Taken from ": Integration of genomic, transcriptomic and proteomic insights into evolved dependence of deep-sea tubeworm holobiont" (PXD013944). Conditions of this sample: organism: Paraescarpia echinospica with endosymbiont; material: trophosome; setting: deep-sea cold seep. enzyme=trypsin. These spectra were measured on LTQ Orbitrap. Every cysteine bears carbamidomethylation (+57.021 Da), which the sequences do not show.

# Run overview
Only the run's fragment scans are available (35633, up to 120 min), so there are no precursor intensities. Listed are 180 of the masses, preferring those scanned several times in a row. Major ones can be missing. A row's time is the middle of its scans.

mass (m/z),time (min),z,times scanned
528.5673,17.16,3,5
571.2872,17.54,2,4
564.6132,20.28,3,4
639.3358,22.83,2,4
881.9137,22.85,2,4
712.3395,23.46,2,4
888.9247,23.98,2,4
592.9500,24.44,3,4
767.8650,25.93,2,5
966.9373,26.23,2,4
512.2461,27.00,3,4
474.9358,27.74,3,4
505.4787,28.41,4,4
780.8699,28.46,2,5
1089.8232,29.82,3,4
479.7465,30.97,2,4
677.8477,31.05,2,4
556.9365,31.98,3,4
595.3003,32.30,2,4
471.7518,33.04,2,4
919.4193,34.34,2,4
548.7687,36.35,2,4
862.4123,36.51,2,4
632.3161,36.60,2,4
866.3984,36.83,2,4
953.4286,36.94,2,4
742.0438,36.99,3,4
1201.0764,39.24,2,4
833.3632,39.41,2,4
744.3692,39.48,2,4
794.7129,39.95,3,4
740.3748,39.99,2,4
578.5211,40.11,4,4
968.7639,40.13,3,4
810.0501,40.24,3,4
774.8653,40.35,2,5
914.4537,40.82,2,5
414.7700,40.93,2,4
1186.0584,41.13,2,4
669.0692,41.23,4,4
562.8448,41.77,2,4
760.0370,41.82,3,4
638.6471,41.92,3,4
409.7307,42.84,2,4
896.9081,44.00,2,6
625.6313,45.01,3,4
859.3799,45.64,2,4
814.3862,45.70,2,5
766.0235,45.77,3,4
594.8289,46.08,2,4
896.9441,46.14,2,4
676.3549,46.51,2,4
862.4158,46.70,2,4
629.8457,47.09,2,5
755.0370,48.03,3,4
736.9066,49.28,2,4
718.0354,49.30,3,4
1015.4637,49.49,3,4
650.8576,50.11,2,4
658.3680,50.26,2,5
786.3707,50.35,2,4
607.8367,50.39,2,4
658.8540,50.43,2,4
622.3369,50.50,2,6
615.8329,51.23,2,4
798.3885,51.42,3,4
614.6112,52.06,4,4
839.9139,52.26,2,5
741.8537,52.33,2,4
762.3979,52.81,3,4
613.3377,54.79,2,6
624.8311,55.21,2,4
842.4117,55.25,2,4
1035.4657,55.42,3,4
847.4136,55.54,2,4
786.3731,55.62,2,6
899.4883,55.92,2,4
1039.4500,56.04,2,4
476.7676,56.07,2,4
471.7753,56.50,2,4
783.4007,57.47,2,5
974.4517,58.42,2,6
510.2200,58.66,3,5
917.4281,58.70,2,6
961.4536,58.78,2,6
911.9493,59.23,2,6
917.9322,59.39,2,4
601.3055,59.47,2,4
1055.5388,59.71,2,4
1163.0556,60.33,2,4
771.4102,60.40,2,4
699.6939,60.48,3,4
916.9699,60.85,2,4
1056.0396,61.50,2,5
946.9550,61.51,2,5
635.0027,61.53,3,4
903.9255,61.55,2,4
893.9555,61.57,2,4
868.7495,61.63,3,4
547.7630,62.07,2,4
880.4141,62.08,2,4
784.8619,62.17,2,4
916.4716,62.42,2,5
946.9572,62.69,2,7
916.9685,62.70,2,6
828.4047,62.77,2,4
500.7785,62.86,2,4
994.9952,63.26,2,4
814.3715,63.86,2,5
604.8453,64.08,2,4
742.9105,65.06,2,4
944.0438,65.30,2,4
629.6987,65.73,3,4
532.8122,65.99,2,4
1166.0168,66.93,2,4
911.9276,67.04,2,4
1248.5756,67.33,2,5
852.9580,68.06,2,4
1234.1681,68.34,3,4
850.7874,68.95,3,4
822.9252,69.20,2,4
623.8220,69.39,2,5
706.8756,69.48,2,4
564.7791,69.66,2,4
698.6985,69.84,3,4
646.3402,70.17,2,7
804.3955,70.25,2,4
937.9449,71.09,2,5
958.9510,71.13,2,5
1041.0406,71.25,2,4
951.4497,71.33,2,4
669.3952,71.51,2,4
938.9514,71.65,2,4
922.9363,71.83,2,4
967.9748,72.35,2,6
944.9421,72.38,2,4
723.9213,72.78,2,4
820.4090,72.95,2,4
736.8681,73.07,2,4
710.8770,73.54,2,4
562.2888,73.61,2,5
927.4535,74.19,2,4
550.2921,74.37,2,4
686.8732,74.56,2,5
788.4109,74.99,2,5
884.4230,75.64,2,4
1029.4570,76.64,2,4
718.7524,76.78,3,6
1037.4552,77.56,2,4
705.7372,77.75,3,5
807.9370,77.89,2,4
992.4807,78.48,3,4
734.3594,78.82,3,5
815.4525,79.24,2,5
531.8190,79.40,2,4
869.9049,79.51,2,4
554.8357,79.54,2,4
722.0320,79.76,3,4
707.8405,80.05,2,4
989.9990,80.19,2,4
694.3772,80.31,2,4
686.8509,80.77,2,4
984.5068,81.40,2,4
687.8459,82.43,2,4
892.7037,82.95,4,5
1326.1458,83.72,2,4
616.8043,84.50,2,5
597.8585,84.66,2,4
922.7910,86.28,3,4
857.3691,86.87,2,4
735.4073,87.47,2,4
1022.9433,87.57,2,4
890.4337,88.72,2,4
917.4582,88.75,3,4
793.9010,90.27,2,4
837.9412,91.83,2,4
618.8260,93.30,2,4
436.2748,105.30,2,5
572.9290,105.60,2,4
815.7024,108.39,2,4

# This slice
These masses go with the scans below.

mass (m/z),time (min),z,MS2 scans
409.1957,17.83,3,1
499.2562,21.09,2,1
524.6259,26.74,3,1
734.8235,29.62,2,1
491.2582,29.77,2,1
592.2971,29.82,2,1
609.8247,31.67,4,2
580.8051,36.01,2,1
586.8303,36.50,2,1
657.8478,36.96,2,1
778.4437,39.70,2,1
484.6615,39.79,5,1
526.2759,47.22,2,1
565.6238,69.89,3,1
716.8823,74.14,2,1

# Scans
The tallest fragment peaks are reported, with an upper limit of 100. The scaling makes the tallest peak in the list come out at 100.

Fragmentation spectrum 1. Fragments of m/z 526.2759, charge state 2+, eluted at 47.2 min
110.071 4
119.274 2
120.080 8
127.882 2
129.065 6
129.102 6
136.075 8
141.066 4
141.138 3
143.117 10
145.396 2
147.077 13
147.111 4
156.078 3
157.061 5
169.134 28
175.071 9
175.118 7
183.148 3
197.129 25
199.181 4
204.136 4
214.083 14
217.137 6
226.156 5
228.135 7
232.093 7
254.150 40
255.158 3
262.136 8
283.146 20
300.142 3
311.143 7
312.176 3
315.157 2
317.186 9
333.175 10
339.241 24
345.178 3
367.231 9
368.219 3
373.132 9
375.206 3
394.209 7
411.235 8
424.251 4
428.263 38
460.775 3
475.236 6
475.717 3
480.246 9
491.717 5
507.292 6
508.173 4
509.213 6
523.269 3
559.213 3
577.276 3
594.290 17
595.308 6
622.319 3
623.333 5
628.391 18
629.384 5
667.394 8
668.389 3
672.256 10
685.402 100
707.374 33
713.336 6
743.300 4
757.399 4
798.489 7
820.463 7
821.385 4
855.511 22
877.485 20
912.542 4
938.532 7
Peptide: SSGILNFADK (secure, 99%)
Annotated peaks: 120.080 is imm F | 129.102 is y1-H2O | 147.077 is a2 | 147.111 is y1 | 157.061 is b2-H2O | 175.071 is b2 | 214.083 is b3-H2O | 232.093 is b3 | 262.136 is y2 | 333.175 is y3 | 345.178 is b4 | 375.206 is int(LNF) | 480.246 is y4 | 594.290 is y5 | 707.374 is y6 | 820.463 is y7 | 877.485 is y8

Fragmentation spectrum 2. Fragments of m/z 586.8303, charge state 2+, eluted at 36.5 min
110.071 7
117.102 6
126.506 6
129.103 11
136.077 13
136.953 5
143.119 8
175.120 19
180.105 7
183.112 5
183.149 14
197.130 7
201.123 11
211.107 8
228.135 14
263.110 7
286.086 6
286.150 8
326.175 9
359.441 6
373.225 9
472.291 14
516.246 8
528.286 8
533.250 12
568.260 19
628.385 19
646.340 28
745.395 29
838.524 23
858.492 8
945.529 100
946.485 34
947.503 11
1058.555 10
Peptide: VQSLVLCPTR (secure, 99%)
Annotated peaks: 175.120 is y1 | 201.123 is int(SL) | 211.107 is b2-NH3 | 228.135 is b2 | 373.225 is y3 | 528.286 is y9-H2O²⁺ | 533.250 is y4 | 646.340 is y5 | 745.395 is y6 | 858.492 is y7 | 945.529 is y8

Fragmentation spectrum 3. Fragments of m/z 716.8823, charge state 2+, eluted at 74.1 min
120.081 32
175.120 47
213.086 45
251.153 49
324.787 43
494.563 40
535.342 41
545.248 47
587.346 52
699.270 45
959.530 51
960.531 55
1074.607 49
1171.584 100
Peptide: FLPDSAVDGILER at M+1 (probable, 85%)
Annotated peaks: 120.081 is imm F | 175.120 is y1 | 213.086 is int(PD) | 587.346 is y5 | 959.530 is y9 | 960.531 is y9 iso1 | 1171.584 is y11

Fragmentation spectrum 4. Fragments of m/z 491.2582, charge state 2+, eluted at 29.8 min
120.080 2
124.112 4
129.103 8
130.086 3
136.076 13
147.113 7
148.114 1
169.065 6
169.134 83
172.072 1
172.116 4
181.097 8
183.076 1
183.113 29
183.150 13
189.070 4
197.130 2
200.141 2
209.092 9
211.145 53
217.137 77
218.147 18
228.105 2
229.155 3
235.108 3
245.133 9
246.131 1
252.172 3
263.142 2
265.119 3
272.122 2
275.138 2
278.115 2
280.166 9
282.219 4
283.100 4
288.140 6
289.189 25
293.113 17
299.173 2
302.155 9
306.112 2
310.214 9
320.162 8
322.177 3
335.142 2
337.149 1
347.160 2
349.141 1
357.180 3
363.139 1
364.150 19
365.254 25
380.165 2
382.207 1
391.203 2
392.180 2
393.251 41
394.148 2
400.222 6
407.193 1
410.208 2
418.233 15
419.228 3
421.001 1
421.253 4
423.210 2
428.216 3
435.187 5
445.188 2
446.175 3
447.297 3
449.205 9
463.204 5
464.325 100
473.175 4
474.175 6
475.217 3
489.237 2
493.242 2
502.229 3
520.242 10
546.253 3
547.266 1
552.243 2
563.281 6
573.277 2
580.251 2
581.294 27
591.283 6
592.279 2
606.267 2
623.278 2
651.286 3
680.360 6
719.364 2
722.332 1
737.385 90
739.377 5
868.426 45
Peptide: IMGVYEAAK (secure, 99%)
Annotated peaks: 129.103 is y1-H2O | 130.086 is y1-NH3 | 136.076 is imm Y | 147.113 is y1 | 200.141 is y2-H2O | 217.137 is a2 | 218.147 is y2 | 245.133 is b2 | 288.140 is int(MGV) | 289.189 is y3 | 302.155 is b3 | 320.162 is int(GVY) | 364.150 is int(YEA) | 392.180 is int(VYE) | 400.222 is y4-H2O | 418.233 is y4 | 435.187 is int(YEAA) | 449.205 is int(GVYE) | 563.281 is y5-H2O | 581.294 is y5 | 680.360 is y6 | 737.385 is y7 | 868.426 is y8

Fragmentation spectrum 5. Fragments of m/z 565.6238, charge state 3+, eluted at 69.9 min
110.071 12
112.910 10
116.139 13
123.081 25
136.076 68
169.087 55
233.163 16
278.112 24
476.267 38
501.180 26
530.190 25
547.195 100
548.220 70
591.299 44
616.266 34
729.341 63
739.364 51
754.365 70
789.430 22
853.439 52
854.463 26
Peptide: DKGEDALIVYDDLTK (probable, 90%)
Annotated peaks: 136.076 is imm Y | 476.267 is y4 | 591.299 is y5 | 616.266 is b6 | 729.341 is b7 | 754.365 is y6 | 853.439 is y7

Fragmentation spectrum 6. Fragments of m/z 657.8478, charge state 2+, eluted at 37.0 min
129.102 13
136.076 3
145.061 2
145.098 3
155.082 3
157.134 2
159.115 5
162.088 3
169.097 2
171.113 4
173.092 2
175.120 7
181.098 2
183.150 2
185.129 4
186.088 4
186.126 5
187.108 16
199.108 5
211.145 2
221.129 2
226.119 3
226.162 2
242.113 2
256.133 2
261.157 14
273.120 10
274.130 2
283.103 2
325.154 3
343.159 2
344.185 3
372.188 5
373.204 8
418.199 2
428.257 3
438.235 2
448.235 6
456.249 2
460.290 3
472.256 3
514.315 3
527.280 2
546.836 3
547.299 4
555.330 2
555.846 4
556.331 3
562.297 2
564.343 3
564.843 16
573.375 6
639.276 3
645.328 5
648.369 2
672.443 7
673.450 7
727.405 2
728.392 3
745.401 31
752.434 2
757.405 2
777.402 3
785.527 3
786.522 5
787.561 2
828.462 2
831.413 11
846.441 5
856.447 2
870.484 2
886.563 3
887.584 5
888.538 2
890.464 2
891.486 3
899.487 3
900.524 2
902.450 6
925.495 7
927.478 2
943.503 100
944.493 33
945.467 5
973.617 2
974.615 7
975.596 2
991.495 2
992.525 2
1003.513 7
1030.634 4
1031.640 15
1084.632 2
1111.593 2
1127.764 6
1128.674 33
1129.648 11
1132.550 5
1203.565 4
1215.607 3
Peptide: VSGQPTPTVSWR (secure, 99%)
Annotated peaks: 159.115 is a2 | 169.097 is b2-H2O | 175.120 is y1 | 187.108 is b2 | 226.119 is b3-H2O | 273.120 is int(SGQ) | 372.188 is b4 | 373.204 is y6²⁺ | 448.235 is y3 | 472.256 is y8²⁺ | 527.280 is y9-H2O²⁺ | 547.299 is y4 | 745.401 is y6 | 846.441 is y7 | 925.495 is y8-H2O | 943.503 is y8 | 1215.607 is y11

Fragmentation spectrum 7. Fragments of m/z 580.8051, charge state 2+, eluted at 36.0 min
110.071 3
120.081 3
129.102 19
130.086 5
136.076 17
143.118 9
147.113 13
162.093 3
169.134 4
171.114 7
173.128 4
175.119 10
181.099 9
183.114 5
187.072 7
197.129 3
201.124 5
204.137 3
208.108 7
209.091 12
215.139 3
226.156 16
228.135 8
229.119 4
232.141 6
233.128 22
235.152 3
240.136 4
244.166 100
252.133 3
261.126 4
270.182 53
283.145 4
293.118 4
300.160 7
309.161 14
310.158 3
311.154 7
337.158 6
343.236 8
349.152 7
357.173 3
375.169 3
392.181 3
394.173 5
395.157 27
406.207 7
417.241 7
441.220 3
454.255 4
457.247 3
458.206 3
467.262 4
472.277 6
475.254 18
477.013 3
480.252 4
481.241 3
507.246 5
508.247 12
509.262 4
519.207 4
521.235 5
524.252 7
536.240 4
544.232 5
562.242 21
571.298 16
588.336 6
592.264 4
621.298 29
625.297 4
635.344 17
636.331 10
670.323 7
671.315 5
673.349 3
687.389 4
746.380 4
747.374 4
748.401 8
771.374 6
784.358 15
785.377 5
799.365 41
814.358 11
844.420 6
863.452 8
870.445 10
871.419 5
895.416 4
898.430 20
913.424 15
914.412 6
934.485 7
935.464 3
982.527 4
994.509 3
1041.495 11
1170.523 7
Peptide: QPADLYEVPK at M+1 (secure, 99%)
Annotated peaks: 129.102 is y1-H2O | 130.086 is y1-NH3 | 136.076 is imm Y | 147.113 is y1 | 208.108 is b2-H2O | 209.091 is b2-NH3 | 226.156 is y2-H2O | 244.166 is y2 | 343.236 is y3 | 392.181 is int(DLY) | 394.173 is b4-H2O | 395.157 is b4-NH3 | 472.277 is y4 | 508.247 is b5-NH3 | 571.298 is prec-H2O²⁺ | 635.344 is y5 | 670.323 is b6-H2O | 671.315 is b6-NH3 | 799.365 is b7-H2O | 863.452 is y7 | 898.430 is b8-H2O | 934.485 is y8

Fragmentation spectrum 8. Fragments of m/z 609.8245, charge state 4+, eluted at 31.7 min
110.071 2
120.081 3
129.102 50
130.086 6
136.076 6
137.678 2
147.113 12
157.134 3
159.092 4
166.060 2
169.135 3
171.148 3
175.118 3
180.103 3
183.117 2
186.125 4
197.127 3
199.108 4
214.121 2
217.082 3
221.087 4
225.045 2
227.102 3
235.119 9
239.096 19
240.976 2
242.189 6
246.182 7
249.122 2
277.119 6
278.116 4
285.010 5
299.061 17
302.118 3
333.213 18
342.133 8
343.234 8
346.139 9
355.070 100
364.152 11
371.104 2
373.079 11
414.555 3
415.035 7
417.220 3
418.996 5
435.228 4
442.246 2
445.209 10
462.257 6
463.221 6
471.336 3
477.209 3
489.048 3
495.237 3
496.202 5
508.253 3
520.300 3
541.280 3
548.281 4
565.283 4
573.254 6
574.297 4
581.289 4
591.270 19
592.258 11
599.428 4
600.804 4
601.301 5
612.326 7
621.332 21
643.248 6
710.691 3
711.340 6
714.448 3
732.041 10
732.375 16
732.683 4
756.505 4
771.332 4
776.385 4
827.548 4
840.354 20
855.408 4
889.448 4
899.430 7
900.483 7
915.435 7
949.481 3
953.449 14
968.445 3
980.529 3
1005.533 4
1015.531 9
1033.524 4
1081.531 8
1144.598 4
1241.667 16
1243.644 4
Peptide: LKPHLM(+15.99)SEEIPEDWDKKPVK at M+1 (secure, 98%)
Annotated peaks: 110.071 is imm H | 129.102 is y1-H2O | 130.086 is y1-NH3 | 147.113 is y1 | 159.092 is imm W | 242.189 is b2 | 246.182 is y2 | 343.234 is y3 | 414.555 is y10³⁺ | 471.336 is y4 | 541.280 is b9²⁺ | 599.428 is y5 | 612.326 is y10-H2O²⁺ | 621.332 is y10²⁺ | 714.448 is y6 | 732.041 is y18³⁺ | 732.375 is y18³⁺ iso1 | 915.435 is y15-NH3²⁺ | 1081.531 is b9 | 1144.598 is y9 | 1241.667 is y10

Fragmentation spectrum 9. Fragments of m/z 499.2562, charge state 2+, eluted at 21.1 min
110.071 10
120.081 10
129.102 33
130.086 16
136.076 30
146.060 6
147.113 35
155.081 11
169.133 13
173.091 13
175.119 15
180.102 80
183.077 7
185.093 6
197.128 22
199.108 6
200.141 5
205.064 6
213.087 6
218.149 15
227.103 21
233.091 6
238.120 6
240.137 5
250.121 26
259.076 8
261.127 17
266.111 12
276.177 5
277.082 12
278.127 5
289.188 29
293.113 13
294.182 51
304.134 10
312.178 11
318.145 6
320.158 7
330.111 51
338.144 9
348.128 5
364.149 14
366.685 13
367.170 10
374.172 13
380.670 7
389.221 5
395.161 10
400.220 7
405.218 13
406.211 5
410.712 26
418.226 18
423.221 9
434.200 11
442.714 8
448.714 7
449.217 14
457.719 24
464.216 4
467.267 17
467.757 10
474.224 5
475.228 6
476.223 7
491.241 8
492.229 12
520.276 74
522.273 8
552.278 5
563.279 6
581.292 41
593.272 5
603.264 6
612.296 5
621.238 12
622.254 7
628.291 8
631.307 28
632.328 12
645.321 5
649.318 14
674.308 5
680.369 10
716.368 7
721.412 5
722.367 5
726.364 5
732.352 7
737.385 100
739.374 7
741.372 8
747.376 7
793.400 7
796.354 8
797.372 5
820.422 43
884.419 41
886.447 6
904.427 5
Compared with scan 4, the neutral mass is about 16.00 Da heavier. The peaks in common include scan 4's y1, y2, y3, y4, y5, y6 and y7. Shifted by that mass: that scan's b2 to 261.127, b3 to 318.145, y8 to 884.419.
Peptide: IM(+15.99)GVYEAAK (secure, 99%)
Annotated peaks: 129.102 is y1-H2O | 130.086 is y1-NH3 | 136.076 is imm Y | 147.113 is y1 | 197.128 is b2-CH4SO | 200.141 is y2-H2O | 218.149 is y2 | 261.127 is b2 | 289.188 is y3 | 304.134 is int(M(+15.99)GV) | 318.145 is b3 | 320.158 is int(GVY) | 364.149 is int(YEA) | 400.220 is y4-H2O | 410.712 is y8-CH4SO²⁺ | 418.226 is y4 | 434.200 is y8-NH3²⁺ | 442.714 is y8²⁺ | 563.279 is y5-H2O | 581.292 is y5 | 645.321 is b6-CH4SO | 680.369 is y6 | 737.385 is y7 | 820.422 is y8-CH4SO | 884.419 is y8

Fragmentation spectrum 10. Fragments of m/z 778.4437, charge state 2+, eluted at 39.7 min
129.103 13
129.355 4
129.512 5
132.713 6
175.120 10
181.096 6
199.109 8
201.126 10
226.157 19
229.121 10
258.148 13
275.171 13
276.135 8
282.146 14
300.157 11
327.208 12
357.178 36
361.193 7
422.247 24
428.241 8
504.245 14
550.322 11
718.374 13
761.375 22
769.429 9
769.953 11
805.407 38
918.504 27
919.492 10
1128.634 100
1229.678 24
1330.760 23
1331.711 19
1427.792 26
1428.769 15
Peptide: KPTTPIISGGMNALR (probable, 90%)
Annotated peaks: 175.120 is y1 | 199.109 is int(PT) | 201.126 is int(IS) | 226.157 is b2 | 258.148 is int(ISG) | 282.146 is int(PTT-H2O) | 300.157 is int(PTT) | 327.208 is b3 | 718.374 is y7 | 769.429 is prec-H2O²⁺ | 805.407 is y8 | 918.504 is y9 | 1128.634 is y11 | 1229.678 is y12 | 1427.792 is y14

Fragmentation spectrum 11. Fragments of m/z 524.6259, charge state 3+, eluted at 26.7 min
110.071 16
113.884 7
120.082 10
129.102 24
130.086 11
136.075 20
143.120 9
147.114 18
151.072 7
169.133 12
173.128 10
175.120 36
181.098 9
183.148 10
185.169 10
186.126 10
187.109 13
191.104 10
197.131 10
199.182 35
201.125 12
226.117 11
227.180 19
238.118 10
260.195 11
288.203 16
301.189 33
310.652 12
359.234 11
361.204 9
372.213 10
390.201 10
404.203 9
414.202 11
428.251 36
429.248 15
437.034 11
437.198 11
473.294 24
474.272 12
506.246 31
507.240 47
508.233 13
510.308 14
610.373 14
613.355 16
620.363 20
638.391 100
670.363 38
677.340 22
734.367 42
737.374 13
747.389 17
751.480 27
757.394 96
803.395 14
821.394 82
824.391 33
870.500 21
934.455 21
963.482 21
Against scan 10, this peptide measures about 15.98 Da heavier. Recurring here: that scan's y1. Shifted by that mass: scan 10's y7 to 734.367, y8 to 821.394.
Peptide: KPTTPIISGGM(+15.99)NALR (secure, 99%)
Annotated peaks: 175.120 is y1 | 288.203 is y2 | 428.251 is b4 | 638.391 is b6 | 670.363 is y7-CH4SO | 677.340 is y6 | 734.367 is y7 | 751.480 is b7 | 757.394 is y8-CH4SO | 803.395 is y8-H2O | 821.394 is y8

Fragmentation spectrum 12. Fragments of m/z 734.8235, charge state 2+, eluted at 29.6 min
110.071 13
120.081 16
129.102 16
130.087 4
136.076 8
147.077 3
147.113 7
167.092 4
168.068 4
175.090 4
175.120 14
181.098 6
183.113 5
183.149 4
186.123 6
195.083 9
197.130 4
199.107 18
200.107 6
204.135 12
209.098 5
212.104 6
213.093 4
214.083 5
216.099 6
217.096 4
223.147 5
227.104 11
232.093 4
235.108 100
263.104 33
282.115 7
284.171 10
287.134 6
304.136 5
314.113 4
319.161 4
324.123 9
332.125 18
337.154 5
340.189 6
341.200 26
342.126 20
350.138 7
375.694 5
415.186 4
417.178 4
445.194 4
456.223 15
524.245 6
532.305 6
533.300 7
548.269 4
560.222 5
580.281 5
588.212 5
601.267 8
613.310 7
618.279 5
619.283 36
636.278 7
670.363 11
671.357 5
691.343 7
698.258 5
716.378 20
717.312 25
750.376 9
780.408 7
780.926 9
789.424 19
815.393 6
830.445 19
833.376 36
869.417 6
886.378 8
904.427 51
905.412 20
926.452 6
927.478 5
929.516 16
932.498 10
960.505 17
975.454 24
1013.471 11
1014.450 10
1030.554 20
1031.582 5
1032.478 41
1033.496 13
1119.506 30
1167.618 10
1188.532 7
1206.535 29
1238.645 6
Peptide: no reliable match

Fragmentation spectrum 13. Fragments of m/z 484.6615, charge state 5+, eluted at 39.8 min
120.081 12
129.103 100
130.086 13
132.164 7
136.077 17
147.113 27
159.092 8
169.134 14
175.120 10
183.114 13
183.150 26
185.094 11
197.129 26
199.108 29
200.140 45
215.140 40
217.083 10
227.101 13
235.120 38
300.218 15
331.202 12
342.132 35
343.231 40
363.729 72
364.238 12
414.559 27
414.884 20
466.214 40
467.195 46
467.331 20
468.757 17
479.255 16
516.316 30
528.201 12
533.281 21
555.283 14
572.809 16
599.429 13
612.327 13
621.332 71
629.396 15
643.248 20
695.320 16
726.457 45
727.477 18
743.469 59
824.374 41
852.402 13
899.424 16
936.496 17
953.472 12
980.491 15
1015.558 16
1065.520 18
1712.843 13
Peptide: LKPHLMSEEIPEDWDKKPVK (probable, 90%)
Annotated peaks: 129.103 is y1-H2O | 130.086 is y1-NH3 | 147.113 is y1 | 159.092 is imm W | 197.129 is b5³⁺ | 300.218 is y5²⁺ | 342.132 is int(PED) | 343.231 is y3 | 414.559 is y10³⁺ | 468.757 is b8²⁺ | 533.281 is b9²⁺ | 572.809 is y9²⁺ | 599.429 is y5 | 612.327 is y10-H2O²⁺ | 621.332 is y10²⁺ | 695.320 is int(PHLMSE) | 936.496 is b8 | 1015.558 is y8 | 1065.520 is b9

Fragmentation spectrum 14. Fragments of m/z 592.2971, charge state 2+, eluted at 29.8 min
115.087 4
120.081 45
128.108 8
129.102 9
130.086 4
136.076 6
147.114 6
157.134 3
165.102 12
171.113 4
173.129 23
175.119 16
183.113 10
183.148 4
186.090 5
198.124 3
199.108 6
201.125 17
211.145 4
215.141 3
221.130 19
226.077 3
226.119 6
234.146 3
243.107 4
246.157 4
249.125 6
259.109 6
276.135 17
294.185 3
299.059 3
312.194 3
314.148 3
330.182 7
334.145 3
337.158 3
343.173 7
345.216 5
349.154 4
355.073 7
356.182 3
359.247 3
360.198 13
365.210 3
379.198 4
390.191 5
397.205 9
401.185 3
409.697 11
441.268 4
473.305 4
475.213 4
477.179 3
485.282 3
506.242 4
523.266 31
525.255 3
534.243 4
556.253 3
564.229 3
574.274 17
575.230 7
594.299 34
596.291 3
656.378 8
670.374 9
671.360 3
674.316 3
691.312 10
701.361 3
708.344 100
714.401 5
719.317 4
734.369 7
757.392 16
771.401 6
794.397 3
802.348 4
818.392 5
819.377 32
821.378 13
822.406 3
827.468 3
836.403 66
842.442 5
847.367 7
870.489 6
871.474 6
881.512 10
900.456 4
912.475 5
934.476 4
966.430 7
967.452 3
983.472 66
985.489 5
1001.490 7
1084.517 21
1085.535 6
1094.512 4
Peptide: VTFQNAYNAR (secure, 99%)
Annotated peaks: 120.081 is imm F | 136.076 is imm Y | 173.129 is a2 | 175.119 is y1 | 183.113 is b2-H2O | 201.125 is b2 | 221.130 is int(TF-CO) | 243.107 is int(QN) | 246.157 is y2 | 249.125 is int(TF) | 276.135 is int(FQ) | 314.148 is int(QNA) | 330.182 is b3-H2O | 343.173 is y3-NH3 | 349.154 is int(NAY) | 360.198 is y3 | 506.242 is y4-NH3 | 523.266 is y4 | 534.243 is y9-NH3²⁺ | 594.299 is y5 | 691.312 is y6-NH3 | 708.344 is y6 | 819.377 is y7-NH3 | 836.403 is y7 | 966.430 is y8-NH3 | 983.472 is y8 | 1084.517 is y9

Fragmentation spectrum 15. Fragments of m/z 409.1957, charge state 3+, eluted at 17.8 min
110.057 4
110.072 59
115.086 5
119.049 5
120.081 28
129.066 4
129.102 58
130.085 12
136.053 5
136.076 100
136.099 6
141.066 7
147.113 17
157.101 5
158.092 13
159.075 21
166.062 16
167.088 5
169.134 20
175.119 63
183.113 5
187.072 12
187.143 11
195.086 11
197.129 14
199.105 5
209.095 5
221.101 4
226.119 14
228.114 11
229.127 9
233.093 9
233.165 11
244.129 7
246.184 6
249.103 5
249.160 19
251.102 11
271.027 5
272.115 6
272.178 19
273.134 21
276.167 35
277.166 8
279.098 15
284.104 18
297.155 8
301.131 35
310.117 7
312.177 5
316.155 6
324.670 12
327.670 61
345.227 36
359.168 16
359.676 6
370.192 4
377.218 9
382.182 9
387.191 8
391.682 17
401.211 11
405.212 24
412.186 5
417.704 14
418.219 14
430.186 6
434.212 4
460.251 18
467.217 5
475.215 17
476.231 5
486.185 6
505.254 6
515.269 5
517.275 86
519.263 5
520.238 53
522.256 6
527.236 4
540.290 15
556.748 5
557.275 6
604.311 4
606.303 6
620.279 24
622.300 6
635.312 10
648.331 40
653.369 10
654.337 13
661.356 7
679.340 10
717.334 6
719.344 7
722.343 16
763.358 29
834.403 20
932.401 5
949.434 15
Peptide: LYDADKDETR (secure, 99%)
Annotated peaks: 136.076 is imm Y | 158.092 is y1-NH3 | 175.119 is y1 | 249.160 is a2 | 276.167 is y2 | 316.155 is y5-NH3²⁺ | 324.670 is y5²⁺ | 382.182 is y6²⁺ | 405.212 is y3 | 417.704 is y7²⁺ | 475.215 is y8²⁺ | 520.238 is y4 | 556.748 is y9²⁺ | 648.331 is y5 | 763.358 is y6 | 834.403 is y7 | 932.401 is b8-H2O | 949.434 is y8

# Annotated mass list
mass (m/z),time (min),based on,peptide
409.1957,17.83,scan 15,LYDADKDETR
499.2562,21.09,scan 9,IM(+15.99)GVYEAAK
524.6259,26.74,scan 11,KPTTPIISGGM(+15.99)NALR
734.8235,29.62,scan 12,unassigned
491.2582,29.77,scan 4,IMGVYEAAK
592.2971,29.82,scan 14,VTFQNAYNAR
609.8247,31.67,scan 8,LKPHLM(+15.99)SEEIPEDWDKKPVK at M+1
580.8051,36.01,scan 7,QPADLYEVPK at M+1
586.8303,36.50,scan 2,VQSLVLCPTR
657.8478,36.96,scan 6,VSGQPTPTVSWR
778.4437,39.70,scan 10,KPTTPIISGGMNALR
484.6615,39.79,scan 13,LKPHLMSEEIPEDWDKKPVK
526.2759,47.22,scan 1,SSGILNFADK
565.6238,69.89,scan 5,DKGEDALIVYDDLTK
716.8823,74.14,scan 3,FLPDSAVDGILER at M+1